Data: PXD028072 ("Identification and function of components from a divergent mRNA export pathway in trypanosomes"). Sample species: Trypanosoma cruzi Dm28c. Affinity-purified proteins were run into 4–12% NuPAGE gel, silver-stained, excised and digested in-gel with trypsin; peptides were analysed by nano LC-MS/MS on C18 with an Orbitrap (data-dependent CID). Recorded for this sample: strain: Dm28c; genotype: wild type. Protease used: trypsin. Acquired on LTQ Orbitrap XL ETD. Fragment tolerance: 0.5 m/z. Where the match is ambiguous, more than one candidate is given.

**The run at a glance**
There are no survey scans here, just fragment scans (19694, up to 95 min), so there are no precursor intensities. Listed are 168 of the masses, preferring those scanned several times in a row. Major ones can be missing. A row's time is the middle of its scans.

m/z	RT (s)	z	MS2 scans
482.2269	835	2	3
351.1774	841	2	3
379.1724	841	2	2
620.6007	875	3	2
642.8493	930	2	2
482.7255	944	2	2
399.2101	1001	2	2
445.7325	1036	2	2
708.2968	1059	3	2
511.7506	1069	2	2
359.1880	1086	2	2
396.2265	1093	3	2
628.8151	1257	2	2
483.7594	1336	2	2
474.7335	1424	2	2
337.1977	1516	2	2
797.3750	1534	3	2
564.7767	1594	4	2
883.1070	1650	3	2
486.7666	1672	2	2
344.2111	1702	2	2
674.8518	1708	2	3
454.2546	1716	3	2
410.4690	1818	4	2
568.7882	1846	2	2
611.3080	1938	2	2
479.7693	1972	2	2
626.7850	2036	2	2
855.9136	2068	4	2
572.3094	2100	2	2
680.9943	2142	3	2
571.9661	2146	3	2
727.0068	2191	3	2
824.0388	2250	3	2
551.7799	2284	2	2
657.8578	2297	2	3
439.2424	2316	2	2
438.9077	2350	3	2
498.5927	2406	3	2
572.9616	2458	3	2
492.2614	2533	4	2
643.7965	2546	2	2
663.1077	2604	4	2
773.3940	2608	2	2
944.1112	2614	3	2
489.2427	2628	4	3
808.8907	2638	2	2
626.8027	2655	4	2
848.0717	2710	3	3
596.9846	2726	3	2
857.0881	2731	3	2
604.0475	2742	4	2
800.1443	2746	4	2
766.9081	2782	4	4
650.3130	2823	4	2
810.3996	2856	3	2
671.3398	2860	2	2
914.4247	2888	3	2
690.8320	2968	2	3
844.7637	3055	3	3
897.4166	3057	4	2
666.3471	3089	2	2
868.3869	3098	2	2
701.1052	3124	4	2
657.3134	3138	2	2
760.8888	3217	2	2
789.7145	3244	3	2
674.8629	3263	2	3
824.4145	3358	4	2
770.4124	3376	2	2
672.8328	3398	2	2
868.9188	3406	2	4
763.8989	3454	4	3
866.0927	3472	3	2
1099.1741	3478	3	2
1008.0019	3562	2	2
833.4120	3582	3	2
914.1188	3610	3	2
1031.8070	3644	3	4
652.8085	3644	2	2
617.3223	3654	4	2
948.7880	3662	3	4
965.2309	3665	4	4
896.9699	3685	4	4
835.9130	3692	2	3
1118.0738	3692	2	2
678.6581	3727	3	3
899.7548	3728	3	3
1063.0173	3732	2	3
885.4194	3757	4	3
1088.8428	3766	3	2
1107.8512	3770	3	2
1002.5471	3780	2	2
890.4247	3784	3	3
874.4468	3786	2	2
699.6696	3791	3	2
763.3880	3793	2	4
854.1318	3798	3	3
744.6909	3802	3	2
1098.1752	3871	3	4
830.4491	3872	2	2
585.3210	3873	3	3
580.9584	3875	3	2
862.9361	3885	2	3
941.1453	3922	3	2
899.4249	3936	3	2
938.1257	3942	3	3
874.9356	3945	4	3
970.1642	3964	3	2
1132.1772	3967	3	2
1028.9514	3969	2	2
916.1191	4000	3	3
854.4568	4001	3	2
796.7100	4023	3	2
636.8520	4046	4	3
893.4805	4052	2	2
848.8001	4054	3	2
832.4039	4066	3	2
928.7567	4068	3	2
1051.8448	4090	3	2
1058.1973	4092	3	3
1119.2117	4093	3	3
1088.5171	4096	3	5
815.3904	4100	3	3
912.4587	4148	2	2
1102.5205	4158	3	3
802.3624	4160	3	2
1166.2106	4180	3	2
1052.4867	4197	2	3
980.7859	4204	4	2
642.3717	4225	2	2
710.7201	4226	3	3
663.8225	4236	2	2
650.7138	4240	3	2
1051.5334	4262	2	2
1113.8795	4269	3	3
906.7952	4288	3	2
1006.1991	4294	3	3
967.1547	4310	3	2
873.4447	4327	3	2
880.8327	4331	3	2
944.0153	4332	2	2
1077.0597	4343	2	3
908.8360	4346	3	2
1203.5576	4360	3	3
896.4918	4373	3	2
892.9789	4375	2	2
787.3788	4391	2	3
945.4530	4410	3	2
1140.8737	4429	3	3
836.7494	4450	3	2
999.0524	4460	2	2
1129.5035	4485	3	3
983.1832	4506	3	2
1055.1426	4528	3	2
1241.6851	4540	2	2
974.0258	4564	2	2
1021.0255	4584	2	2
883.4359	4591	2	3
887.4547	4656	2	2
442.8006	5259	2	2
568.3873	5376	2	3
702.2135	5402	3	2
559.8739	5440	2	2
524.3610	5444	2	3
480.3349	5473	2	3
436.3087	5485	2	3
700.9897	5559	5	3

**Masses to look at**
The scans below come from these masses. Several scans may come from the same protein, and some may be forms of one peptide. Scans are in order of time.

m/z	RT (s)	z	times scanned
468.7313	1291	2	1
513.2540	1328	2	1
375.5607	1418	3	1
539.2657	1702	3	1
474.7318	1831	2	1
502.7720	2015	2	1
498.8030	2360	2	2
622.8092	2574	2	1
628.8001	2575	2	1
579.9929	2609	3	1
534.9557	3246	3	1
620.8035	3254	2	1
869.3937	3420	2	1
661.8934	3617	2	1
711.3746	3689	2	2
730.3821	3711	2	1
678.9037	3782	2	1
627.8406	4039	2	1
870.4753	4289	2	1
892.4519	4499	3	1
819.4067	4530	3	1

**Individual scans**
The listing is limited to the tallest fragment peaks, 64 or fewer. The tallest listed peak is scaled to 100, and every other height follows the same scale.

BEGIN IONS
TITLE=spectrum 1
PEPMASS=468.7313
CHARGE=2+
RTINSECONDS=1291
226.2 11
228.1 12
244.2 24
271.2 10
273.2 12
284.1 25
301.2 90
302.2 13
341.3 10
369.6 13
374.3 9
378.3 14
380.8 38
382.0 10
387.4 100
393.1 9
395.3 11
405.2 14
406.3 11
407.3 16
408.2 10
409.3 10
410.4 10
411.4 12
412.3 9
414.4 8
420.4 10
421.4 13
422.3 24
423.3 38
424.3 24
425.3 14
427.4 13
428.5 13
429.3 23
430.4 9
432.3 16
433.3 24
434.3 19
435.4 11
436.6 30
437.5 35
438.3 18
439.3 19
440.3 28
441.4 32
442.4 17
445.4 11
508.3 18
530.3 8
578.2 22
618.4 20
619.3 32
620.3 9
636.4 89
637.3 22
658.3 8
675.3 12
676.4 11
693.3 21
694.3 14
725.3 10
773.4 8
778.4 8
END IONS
Sequence: YHQTYPK (confident)
Protein: Mitochondrial carrier protein (TCDM_08430, V5B7S6)
Marked peaks:
- 244.2: y2
- 407.3: y3
- 508.3: y4
- 636.4: y5
- 773.4: y6
- 387.4: y6^2
- 301.2: b2
- 429.3: b3
- 530.3: b4
- 693.3: b5
- 226.2: y2-H2O
- 618.4: y5-H2O
- 619.3: y5-NH3
- 675.3: b5-H2O
- 273.2: a2
- 430.4: b3 M+1
- 620.3: y5-NH3 M+1
- 637.3: y5 M+1

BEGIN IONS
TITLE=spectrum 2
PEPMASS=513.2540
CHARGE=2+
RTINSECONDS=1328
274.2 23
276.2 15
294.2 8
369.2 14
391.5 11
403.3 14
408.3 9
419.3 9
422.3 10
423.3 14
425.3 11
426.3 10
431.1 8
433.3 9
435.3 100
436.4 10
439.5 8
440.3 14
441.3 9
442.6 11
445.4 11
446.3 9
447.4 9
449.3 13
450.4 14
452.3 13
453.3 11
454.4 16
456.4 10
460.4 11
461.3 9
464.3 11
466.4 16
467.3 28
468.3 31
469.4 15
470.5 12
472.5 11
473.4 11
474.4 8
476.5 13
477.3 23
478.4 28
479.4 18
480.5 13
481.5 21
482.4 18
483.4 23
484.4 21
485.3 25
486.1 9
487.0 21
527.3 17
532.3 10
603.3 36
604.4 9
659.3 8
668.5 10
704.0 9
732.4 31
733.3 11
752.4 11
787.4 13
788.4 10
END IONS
Sequence: GVHEAEEVR (confident)
Protein: Vacuolar proton pump subunit B (Tc00.1047053511209.10, Q4CXR7)
Marked peaks:
- 274.2: y2
- 403.3: y3
- 532.3: y4
- 603.3: y5
- 732.4: y6
- 435.3: y7^2
- 294.2: b3
- 423.3: b4
- 752.4: b7
- 276.2: b3-H2O
- 604.4: y5 M+1
- 733.3: y6 M+1

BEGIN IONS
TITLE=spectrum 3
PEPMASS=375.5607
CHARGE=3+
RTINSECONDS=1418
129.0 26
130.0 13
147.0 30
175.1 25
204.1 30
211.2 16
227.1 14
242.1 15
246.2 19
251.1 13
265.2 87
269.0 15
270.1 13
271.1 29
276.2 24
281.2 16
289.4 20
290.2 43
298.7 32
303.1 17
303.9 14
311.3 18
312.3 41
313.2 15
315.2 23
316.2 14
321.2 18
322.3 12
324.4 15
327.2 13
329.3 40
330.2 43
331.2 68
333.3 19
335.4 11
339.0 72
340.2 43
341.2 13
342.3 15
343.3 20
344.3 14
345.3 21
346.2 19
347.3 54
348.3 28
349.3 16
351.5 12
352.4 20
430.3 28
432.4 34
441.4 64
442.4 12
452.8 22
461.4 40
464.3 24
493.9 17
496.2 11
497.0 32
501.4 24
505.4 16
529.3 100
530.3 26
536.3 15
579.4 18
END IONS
Sequence: KKLPEPVEGK (probable)
Protein: Mitochondrial carrier protein (TCDM_08430, V5B7S6)
Marked peaks:
- 147.0: y1
- 204.1: y2
- 333.3: y3
- 432.4: y4
- 529.3: y5
- 265.2: y5^2
- 298.7: b5^2
- 347.3: b6^2
- 461.4: b8^2
- 342.3: a3
- 129.0: y1-H2O or b2^2
- 530.3: y5 M+1

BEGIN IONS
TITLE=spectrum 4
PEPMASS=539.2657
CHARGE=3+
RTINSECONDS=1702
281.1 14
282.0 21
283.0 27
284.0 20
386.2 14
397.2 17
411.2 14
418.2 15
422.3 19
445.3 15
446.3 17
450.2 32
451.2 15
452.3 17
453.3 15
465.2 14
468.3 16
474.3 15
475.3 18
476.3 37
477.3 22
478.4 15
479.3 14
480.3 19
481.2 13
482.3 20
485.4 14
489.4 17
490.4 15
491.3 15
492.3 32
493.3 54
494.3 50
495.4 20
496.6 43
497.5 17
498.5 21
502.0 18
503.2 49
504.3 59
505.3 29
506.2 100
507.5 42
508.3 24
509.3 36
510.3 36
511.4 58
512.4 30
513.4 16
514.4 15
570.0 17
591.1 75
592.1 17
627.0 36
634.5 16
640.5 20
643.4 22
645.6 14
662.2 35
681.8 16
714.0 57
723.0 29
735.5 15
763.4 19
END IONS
Sequence: (ac)-M(ox)M(ox)VHAETVEKAPAK (possible)
Protein: Mitochondrial carrier protein (TCDM_08430, V5B7S6), if the peptide is right
Marked peaks:
- 386.2: y4
- 643.4: y6
- 422.3: y8^2
- 591.1: y11^2
- 640.5: y12^2
- 714.0: y13^2
- 476.3: y13^3
- 735.5: b13^2
- 418.2: b3-H2O

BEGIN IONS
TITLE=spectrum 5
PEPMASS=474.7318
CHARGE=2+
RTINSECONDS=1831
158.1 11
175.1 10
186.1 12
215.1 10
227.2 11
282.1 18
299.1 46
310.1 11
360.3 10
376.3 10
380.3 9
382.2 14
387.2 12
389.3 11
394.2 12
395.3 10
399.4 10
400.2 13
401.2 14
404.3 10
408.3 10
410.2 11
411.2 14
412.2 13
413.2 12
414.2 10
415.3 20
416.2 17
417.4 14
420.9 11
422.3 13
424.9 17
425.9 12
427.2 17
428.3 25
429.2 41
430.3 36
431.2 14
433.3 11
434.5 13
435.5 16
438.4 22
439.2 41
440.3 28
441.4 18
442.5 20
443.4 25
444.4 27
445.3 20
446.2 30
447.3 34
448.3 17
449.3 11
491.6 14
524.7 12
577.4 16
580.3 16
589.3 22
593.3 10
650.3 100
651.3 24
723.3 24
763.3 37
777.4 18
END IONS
Sequence: NAIGEGMTR (likely)
Protein: Vacuolar proton pump subunit B (Tc00.1047053511209.10, Q4CXR7), if the peptide is right
Marked peaks:
- 175.1: y1
- 593.3: y5
- 650.3: y6
- 763.3: y7
- 186.1: b2
- 299.1: b3
- 282.1: b3-NH3
- 158.1: a2 or y1-NH3
- 651.3: y6 M+1

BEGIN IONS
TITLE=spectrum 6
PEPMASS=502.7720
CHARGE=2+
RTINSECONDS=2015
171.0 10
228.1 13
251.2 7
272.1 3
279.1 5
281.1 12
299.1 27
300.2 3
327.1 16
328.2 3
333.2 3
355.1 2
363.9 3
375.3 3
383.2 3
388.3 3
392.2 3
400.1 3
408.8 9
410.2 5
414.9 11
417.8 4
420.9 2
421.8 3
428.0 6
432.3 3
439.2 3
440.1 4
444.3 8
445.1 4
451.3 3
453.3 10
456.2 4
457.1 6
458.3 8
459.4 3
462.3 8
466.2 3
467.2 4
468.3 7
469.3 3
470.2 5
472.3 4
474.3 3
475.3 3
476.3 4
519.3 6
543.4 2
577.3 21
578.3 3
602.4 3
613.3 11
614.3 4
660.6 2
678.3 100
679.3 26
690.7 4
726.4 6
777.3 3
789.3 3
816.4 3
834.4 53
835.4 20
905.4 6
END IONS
Sequence: VAGVTDSSLR (confident)
Protein: Mitochondrial carrier protein (TCDM_08430, V5B7S6)
Marked peaks:
- 375.3: y3
- 462.3: y4
- 577.3: y5
- 678.3: y6
- 777.3: y7
- 834.4: y8
- 905.4: y9
- 453.3: y9^2
- 171.0: b2
- 228.1: b3
- 327.1: b4
- 543.4: b6
- 816.4: y8-H2O
- 408.8: y8-H2O^2
- 410.2: b5-H2O
- 299.1: a4
- 578.3: y5 M+1
- 679.3: y6 M+1
- 835.4: y8 M+1

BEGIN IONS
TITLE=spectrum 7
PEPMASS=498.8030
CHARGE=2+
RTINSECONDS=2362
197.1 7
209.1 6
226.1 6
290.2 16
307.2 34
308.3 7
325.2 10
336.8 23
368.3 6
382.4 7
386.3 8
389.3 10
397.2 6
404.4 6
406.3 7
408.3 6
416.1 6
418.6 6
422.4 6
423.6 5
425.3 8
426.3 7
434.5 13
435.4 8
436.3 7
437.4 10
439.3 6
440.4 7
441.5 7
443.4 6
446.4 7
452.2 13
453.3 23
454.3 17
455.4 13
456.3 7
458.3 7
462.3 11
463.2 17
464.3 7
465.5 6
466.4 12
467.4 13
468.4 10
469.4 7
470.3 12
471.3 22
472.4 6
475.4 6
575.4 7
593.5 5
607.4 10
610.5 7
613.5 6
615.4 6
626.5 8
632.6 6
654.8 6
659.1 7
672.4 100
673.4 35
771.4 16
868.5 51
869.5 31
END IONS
Sequence: KPVPWLTR (likely)
Protein: Mitochondrial carrier protein (TCDM_08430, V5B7S6), if the peptide is right
Marked peaks:
- 389.3: y3
- 575.4: y4
- 672.4: y5
- 336.8: y5^2
- 771.4: y6
- 386.3: y6^2
- 868.5: y7
- 226.1: b2
- 325.2: b3
- 422.4: b4
- 209.1: b2-NH3
- 307.2: b3-H2O
- 673.4: y5 M+1
- 869.5: y7 M+1

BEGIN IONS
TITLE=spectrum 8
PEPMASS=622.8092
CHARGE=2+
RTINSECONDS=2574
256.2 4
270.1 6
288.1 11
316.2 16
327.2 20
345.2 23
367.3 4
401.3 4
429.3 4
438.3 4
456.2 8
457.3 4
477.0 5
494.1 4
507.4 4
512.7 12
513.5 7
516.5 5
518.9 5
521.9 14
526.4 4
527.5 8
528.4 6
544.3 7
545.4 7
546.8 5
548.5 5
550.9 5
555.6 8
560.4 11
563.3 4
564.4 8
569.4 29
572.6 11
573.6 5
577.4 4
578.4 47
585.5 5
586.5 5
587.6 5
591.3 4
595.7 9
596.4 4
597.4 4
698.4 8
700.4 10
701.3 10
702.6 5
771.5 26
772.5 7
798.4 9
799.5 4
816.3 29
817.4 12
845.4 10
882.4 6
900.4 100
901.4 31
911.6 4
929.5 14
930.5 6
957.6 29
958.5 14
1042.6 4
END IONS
Sequence: SDLLDRAEGPTA (confident)
Protein: Mitochondrial carrier protein (TCDM_08430, V5B7S6)
Marked peaks:
- 345.2: y4
- 545.4: y6
- 701.3: y7
- 816.3: y8
- 929.5: y9
- 1042.6: y10
- 521.9: y10^2
- 316.2: b3
- 429.3: b4
- 544.3: b5
- 700.4: b6
- 771.5: b7
- 900.4: b8
- 957.6: b9
- 578.4: b11^2
- 270.1: y3-H2O
- 327.2: y4-H2O
- 798.4: y8-H2O
- 882.4: b8-H2O
- 401.3: a4
- 288.1: y3 or a3
- 772.5: b7 M+1
- 799.5: y8-H2O M+1
- 817.4: y8 M+1
- 901.4: b8 M+1
- 930.5: y9 M+1
- 958.5: b9 M+1

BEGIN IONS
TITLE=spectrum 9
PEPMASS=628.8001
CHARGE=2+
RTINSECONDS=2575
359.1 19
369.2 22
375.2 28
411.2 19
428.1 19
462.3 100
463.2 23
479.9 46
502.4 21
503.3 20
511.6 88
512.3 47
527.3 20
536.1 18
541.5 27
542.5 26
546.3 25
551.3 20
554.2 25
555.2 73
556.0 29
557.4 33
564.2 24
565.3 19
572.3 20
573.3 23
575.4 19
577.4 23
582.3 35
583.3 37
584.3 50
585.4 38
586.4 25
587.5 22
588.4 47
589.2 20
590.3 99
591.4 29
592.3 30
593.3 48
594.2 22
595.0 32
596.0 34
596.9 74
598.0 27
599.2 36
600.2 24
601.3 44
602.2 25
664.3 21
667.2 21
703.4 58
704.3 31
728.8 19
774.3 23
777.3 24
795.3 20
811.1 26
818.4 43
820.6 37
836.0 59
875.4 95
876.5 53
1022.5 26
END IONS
Sequence: FSM(ox)GDLQSSLR (confident)
Protein: Mitochondrial carrier protein (TCDM_08430, V5B7S6)
Marked peaks:
- 375.2: y3
- 462.3: y4
- 590.3: y5
- 703.4: y6
- 818.4: y7
- 875.4: y8
- 1022.5: y9
- 511.6: y9^2
- 555.2: y10^2
- 554.2: b5
- 667.2: b6
- 795.3: b7
- 572.3: y5-H2O
- 573.3: y5-NH3
- 536.1: b5-H2O
- 777.3: b7-H2O
- 411.2: a4
- 463.2: y4 M+1
- 591.4: y5 M+1
- 704.3: y6 M+1
- 876.5: y8 M+1

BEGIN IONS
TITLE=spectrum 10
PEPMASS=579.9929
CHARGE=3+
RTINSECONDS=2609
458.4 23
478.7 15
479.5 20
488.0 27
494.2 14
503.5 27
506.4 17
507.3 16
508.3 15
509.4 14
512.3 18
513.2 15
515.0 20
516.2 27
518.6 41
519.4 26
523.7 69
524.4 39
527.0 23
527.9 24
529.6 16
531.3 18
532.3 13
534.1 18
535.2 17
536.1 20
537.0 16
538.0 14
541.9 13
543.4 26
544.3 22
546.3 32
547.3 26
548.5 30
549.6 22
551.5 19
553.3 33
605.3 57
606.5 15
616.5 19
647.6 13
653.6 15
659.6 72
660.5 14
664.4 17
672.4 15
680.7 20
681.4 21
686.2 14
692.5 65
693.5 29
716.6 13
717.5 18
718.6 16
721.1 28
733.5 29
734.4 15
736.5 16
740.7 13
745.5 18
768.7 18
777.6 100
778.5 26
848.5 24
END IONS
Sequence: AILKEHPTDQFAVLR (confident)
Protein: ER membrane protein complex subunit 2 (TCDM_08220, V5B876)
Marked peaks:
- 458.4: y4
- 605.3: y5
- 733.5: y6
- 848.5: y7
- 523.7: y9^2
- 721.1: y12^2
- 777.6: y13^2
- 518.6: y13^3
- 692.5: b6
- 503.5: b9^2
- 606.5: y5 M+1
- 693.5: b6 M+1
- 734.4: y6 M+1

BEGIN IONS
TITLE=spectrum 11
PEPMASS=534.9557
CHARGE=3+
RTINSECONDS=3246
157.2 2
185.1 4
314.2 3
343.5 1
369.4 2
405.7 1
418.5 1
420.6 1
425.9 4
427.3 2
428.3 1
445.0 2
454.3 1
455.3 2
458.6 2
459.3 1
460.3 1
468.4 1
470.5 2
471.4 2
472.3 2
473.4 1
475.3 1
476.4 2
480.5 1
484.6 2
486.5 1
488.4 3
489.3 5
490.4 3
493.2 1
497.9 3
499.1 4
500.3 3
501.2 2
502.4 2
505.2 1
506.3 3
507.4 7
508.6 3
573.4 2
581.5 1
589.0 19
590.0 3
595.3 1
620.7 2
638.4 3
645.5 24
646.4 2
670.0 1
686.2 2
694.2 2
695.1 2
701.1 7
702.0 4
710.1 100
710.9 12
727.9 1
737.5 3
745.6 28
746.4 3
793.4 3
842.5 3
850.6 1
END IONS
Sequence: LAELYYIVGDYKR (confident)
Protein: ER membrane protein complex subunit 2 (TCDM_08220, V5B876)
Marked peaks:
- 638.4: y5
- 737.5: y6
- 369.4: y6^2
- 425.9: y7^2
- 507.4: y8^2
- 589.0: y9^2
- 645.5: y10^2
- 710.1: y11^2
- 745.6: y12^2
- 185.1: b2
- 314.2: b3

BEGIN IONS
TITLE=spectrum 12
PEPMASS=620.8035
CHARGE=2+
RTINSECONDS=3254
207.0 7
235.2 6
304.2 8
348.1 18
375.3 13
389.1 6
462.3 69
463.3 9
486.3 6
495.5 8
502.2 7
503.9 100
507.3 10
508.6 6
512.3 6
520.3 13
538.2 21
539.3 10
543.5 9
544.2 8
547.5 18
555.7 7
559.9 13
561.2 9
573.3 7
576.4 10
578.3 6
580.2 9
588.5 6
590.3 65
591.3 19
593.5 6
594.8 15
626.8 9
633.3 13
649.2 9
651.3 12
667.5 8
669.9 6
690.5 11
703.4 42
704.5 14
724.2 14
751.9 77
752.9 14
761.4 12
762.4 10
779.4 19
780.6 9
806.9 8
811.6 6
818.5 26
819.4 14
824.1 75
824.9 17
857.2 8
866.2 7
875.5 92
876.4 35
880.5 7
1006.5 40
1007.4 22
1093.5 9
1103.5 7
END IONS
Compared with scan 9, the neutral mass is about 15.99 Da lighter. Recurring here: scan 9's y3, y4, y5, y6, y7 and y8. Moved by the same mass, divided by the ion's charge: that scan's b5 to 538.2, b6 to 651.3, b7 to 779.4, y9 to 1006.5, y9^2 to 503.9.
Sequence: FSMGDLQSSLR (confident)
Protein: Mitochondrial carrier protein (TCDM_08430, V5B7S6)
Marked peaks:
- 375.3: y3
- 462.3: y4
- 590.3: y5
- 703.4: y6
- 818.5: y7
- 875.5: y8
- 1006.5: y9
- 503.9: y9^2
- 1093.5: y10
- 547.5: y10^2
- 235.2: b2
- 538.2: b5
- 651.3: b6
- 779.4: b7
- 573.3: y5-NH3
- 348.1: b3-H2O
- 633.3: b6-H2O
- 761.4: b7-H2O
- 207.0: a2
- 463.3: y4 M+1
- 591.3: y5 M+1
- 704.5: y6 M+1
- 819.4: y7 M+1
- 876.4: y8 M+1
- 1007.4: y9 M+1

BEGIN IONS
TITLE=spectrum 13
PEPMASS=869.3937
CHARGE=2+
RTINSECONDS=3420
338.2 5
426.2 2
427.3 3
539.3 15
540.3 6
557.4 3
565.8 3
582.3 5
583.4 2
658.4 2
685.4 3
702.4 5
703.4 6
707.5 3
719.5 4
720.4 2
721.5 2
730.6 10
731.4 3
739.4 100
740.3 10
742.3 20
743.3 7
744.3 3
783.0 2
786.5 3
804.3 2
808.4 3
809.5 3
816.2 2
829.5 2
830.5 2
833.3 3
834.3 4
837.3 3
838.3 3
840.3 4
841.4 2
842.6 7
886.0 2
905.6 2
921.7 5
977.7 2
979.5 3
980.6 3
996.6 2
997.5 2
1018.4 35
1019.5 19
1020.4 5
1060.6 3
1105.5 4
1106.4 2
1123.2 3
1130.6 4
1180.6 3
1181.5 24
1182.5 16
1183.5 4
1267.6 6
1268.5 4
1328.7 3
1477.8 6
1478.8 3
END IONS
Sequence: ELSNLYYLC(cam)EDYR (probable)
Protein: ER membrane protein complex subunit 2 (TCDM_08220, V5B876)
Marked peaks:
- 338.2: y2
- 582.3: y4
- 742.3: y5
- 1018.4: y7
- 1181.5: y8
- 557.4: b5
- 996.6: b8
- 837.3: y6-H2O
- 838.3: y6-NH3
- 739.4: y11-H2O^2
- 426.2: b4-H2O
- 427.3: b4-NH3
- 539.3: b5-H2O
- 702.4: b6-H2O
- 703.4: b6-NH3
- 979.5: b8-NH3
- 1267.6: b10-H2O
- 583.4: y4 M+1
- 743.3: y5 M+1
- 1019.5: y7 M+1
- 1182.5: y8 M+1

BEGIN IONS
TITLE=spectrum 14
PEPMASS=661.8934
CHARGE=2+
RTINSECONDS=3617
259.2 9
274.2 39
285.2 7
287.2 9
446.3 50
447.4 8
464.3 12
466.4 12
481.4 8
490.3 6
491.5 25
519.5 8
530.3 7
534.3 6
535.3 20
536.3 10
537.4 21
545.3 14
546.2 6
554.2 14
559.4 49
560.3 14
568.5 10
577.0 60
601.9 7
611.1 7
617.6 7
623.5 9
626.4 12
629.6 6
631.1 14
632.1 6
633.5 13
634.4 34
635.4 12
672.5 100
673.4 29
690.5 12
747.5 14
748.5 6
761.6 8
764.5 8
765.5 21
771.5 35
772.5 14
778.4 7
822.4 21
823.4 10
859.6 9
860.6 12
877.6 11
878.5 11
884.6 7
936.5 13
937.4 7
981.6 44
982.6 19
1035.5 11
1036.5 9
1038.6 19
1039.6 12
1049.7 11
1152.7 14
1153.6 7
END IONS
Sequence: AVNGPLVILGDVR (confident)
Protein: Vacuolar proton pump subunit B (Tc00.1047053511209.10, Q4CXR7)
Marked peaks:
- 274.2: y2
- 446.3: y4
- 559.4: y5
- 672.5: y6
- 771.5: y7
- 884.6: y8
- 981.6: y9
- 491.5: y9^2
- 1038.6: y10
- 1152.7: y11
- 577.0: y11^2
- 626.4: y12^2
- 285.2: b3
- 764.5: b8
- 877.6: b9
- 1049.7: b11
- 534.3: b6-H2O
- 535.3: b6-NH3
- 747.5: b8-NH3
- 859.6: b9-H2O
- 860.6: b9-NH3
- 447.4: y4 M+1
- 560.3: y5 M+1
- 673.4: y6 M+1
- 748.5: b8-NH3 M+1
- 772.5: y7 M+1
- 982.6: y9 M+1
- 1039.6: y10 M+1
- 1153.6: y11 M+1

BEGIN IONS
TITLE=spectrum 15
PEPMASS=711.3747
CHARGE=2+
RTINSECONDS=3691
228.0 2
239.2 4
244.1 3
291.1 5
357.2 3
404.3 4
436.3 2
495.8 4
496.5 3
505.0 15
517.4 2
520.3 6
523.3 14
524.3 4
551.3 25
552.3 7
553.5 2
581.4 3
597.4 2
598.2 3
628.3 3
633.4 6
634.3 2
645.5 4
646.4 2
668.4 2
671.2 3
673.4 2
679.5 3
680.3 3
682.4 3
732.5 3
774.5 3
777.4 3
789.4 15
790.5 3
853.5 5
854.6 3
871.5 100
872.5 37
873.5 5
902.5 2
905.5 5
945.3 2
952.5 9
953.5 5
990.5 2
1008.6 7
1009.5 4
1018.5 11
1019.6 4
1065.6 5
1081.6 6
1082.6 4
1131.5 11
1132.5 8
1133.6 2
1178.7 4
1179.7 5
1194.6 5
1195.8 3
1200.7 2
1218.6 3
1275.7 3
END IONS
Sequence: no peptide assigned

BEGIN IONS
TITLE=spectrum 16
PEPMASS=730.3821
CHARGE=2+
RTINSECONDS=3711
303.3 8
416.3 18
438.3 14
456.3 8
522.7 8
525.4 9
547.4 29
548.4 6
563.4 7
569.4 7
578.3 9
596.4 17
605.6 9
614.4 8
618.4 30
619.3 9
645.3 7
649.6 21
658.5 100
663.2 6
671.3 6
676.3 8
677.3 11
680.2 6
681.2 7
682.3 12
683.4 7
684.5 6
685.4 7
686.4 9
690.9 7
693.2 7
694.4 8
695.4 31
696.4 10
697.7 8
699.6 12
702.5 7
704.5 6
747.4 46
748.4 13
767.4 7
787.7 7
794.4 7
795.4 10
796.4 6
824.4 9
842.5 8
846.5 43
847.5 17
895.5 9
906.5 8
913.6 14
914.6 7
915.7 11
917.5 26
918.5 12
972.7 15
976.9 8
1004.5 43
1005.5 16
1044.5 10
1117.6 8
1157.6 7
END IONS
Sequence: GSPTLSAVEAMLQR (confident)
Protein: ER membrane protein complex subunit 2 (TCDM_08220, V5B876)
Marked peaks:
- 303.3: y2
- 416.3: y3
- 547.4: y4
- 618.4: y5
- 747.4: y6
- 846.5: y7
- 917.5: y8
- 1004.5: y9
- 1117.6: y10
- 658.5: y12^2
- 456.3: b5
- 614.4: b7
- 842.5: b9
- 913.6: b10
- 1044.5: b11
- 1157.6: b12
- 438.3: b5-H2O
- 525.4: b6-H2O
- 596.4: b7-H2O
- 695.4: b8-H2O
- 824.4: b9-H2O
- 895.5: b10-H2O
- 685.4: a8
- 548.4: y4 M+1
- 619.3: y5 M+1
- 696.4: b8-H2O M+1
- 748.4: y6 M+1
- 847.5: y7 M+1
- 914.6: b10 M+1
- 918.5: y8 M+1
- 1005.5: y9 M+1

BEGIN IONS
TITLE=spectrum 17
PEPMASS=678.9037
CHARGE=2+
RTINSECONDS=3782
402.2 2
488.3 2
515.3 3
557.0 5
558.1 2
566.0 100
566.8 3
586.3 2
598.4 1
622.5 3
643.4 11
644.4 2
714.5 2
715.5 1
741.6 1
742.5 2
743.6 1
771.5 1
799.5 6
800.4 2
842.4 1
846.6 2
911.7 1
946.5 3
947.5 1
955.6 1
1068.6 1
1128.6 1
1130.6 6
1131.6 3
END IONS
Sequence: ILPSFGVGAILNR (confident)
Protein: Mitochondrial carrier protein (TCDM_08430, V5B7S6)
Marked peaks:
- 402.2: y3
- 515.3: y4
- 586.3: y5
- 643.4: y6
- 742.5: y7
- 799.5: y8
- 946.5: y9
- 1130.6: y11
- 566.0: y11^2
- 622.5: y12^2
- 771.5: b8
- 842.4: b9
- 1068.6: b11
- 557.0: y11-H2O^2
- 644.4: y6 M+1
- 743.6: y7 M+1
- 800.4: y8 M+1
- 947.5: y9 M+1
- 1131.6: y11 M+1

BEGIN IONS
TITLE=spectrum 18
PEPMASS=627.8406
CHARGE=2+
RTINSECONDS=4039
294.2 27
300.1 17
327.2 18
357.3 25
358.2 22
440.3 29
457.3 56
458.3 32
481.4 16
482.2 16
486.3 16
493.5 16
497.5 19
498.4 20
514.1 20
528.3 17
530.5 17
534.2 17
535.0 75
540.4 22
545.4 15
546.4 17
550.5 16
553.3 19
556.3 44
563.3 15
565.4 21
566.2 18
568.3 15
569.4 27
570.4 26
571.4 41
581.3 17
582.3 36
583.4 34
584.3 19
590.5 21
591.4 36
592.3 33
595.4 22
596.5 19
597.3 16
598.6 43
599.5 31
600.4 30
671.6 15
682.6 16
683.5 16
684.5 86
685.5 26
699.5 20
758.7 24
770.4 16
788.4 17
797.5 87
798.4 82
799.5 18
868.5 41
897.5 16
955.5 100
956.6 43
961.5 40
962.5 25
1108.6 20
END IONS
Sequence: DAISALQVYFK (confident)
Protein: Dynein heavy chain (TCDM_01279, V5BZ77)
Marked peaks:
- 294.2: y2
- 457.3: y3
- 556.3: y4
- 684.5: y5
- 797.5: y6
- 868.5: y7
- 955.5: y8
- 535.0: y9^2
- 300.1: b3
- 571.4: b6
- 699.5: b7
- 961.5: b9
- 1108.6: b10
- 553.3: b6-H2O
- 770.4: a8
- 440.3: b5-H2O or y3-NH3
- 685.5: y5 M+1
- 956.6: y8 M+1
- 962.5: b9 M+1

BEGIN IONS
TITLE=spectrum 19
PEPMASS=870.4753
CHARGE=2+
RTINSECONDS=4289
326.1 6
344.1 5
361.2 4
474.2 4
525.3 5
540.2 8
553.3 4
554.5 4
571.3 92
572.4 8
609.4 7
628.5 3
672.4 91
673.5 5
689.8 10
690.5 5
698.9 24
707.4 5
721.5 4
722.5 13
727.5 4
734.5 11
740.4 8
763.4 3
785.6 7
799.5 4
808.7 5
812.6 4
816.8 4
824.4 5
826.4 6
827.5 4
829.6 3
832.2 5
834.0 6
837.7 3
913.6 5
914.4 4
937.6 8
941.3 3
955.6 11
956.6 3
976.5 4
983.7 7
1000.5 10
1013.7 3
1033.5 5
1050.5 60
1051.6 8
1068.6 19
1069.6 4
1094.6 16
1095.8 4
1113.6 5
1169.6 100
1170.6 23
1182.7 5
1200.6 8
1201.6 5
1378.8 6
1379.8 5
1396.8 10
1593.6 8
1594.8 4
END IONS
Sequence: (ac)-TEAPVSLQSLTPLDVK (probable)
Protein: ER membrane protein complex subunit 2 (TCDM_08220, V5B876)
Marked peaks:
- 361.2: y3
- 474.2: y4
- 571.3: y5
- 672.4: y6
- 785.6: y7
- 1000.5: y9
- 1113.6: y10
- 1200.6: y11
- 1396.8: y13
- 698.9: y13^2
- 734.5: y14^2
- 344.1: b3
- 540.2: b5
- 740.4: b7
- 955.6: b9
- 1068.6: b10
- 1169.6: b11
- 553.3: y5-H2O
- 1182.7: y11-H2O
- 1378.8: y13-H2O
- 689.8: y13-H2O^2
- 326.1: b3-H2O
- 609.4: b6-H2O
- 722.5: b7-H2O
- 937.6: b9-H2O
- 1050.5: b10-H2O
- 572.4: y5 M+1
- 673.5: y6 M+1
- 956.6: b9 M+1
- 1069.6: b10 M+1
- 1170.6: b11 M+1
- 1201.6: y11 M+1

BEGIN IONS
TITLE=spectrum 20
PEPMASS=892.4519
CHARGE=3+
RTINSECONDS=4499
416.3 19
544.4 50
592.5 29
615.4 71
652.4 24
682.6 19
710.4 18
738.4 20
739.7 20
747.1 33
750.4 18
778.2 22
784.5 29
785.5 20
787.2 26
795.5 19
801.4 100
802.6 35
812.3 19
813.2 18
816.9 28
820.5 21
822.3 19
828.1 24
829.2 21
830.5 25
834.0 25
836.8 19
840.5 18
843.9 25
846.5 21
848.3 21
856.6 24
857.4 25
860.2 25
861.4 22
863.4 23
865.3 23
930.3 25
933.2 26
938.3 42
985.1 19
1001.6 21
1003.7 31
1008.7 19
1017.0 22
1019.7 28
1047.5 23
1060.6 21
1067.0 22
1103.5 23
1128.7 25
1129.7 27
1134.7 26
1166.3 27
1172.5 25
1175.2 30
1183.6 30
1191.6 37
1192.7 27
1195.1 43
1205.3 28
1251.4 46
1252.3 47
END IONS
Sequence: DIVQTLNEGNVTSLGDFAWAQQLR (probable)
Protein: Dynein heavy chain (TCDM_01279, V5BZ77)
Marked peaks:
- 416.3: y3
- 544.4: y4
- 615.4: y5
- 801.4: y6
- 1019.7: y8
- 1134.7: y9
- 1191.6: y10
- 747.1: y13^2
- 1003.7: y18^2
- 784.5: b7
- 1183.6: b11
- 938.3: b18^2
- 1251.4: b23^2
- 1001.6: y8-H2O
- 802.6: y6 M+1
- 1192.7: y10 M+1

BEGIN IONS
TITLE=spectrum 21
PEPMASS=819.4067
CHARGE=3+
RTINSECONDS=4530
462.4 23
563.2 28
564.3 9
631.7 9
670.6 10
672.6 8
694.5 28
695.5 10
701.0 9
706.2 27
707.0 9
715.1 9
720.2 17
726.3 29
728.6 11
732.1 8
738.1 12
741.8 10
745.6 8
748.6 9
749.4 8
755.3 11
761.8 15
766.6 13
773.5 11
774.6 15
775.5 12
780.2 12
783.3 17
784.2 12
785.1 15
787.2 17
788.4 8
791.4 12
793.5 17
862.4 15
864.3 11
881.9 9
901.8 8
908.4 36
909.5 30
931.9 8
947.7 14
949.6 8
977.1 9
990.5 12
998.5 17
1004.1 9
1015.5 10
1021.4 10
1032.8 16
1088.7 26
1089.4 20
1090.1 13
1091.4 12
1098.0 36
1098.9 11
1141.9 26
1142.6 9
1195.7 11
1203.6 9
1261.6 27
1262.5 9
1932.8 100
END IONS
Sequence: VYPEEMIQTGISSIDVMTSISR (confident)
Protein: Vacuolar proton pump subunit B (Tc00.1047053511209.10, Q4CXR7)
Marked peaks:
- 462.4: y4
- 563.2: y5
- 694.5: y6
- 793.5: y7
- 908.4: y8
- 1021.4: y9
- 1195.7: y11
- 862.4: b7
- 990.5: b8
- 1261.6: b11
- 631.7: b11^2
- 881.9: b16^2
- 947.7: b17^2
- 1141.9: b21^2
- 1098.0: b20^2 or y20^2
- 564.3: y5 M+1
- 695.5: y6 M+1
- 1262.5: b11 M+1

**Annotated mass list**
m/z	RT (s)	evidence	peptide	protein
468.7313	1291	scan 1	YHQTYPK	Mitochondrial carrier protein (V5B7S6)
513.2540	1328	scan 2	GVHEAEEVR	Vacuolar proton pump subunit B (Q4CXR7)
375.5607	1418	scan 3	KKLPEPVEGK	Mitochondrial carrier protein (V5B7S6)
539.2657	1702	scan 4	(ac)-M(ox)M(ox)VHAETVEKAPAK (uncertain)	Mitochondrial carrier protein (V5B7S6), if the peptide is right
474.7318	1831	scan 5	NAIGEGMTR (uncertain)	Vacuolar proton pump subunit B (Q4CXR7), if the peptide is right
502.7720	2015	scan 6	VAGVTDSSLR	Mitochondrial carrier protein (V5B7S6)
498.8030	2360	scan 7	KPVPWLTR (uncertain)	Mitochondrial carrier protein (V5B7S6), if the peptide is right
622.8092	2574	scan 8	SDLLDRAEGPTA	Mitochondrial carrier protein (V5B7S6)
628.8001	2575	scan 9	FSM(ox)GDLQSSLR	Mitochondrial carrier protein (V5B7S6)
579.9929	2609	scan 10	AILKEHPTDQFAVLR	ER membrane protein complex subunit 2 (V5B876)
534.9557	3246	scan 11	LAELYYIVGDYKR	ER membrane protein complex subunit 2 (V5B876)
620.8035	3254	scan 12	FSMGDLQSSLR	Mitochondrial carrier protein (V5B7S6)
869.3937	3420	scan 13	ELSNLYYLC(cam)EDYR	ER membrane protein complex subunit 2 (V5B876)
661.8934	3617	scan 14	AVNGPLVILGDVR	Vacuolar proton pump subunit B (Q4CXR7)
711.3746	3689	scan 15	no label	-
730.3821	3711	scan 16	GSPTLSAVEAMLQR	ER membrane protein complex subunit 2 (V5B876)
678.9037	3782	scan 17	ILPSFGVGAILNR	Mitochondrial carrier protein (V5B7S6)
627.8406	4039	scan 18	DAISALQVYFK	Dynein heavy chain (V5BZ77)
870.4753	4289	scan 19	(ac)-TEAPVSLQSLTPLDVK	ER membrane protein complex subunit 2 (V5B876)
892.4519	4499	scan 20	DIVQTLNEGNVTSLGDFAWAQQLR	Dynein heavy chain (V5BZ77)
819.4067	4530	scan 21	VYPEEMIQTGISSIDVMTSISR	Vacuolar proton pump subunit B (Q4CXR7)

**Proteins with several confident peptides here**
- Scans 1, 3, 6, 8, 9, 12 and 17: 6 peptides of Mitochondrial carrier protein (TCDM_08430, V5B7S6). These scans cover residues 56-65, 210-219, 252-269, 283-295 and 299-310 of its 310 residues. Scans 4 and 7 may belong here too.
- Scans 2, 14 and 21: 3 peptides of Vacuolar proton pump subunit B (Tc00.1047053511209.10, Q4CXR7). These scans cover residues 2-10, 42-54 and 154-175 of its 496 residues. Scan 5 may belong here too.
- Scans 10, 11, 13, 16 and 19: 5 peptides of ER membrane protein complex subunit 2 (TCDM_08220, V5B876). These scans cover residues 2-17, 123-137, 185-197, 220-232 and 300-313 of its 315 residues.
- Scans 18 and 20: 2 peptides of Dynein heavy chain (TCDM_01279, V5BZ77). These scans cover residues 641-651 and 1316-1339 of its 4117 residues.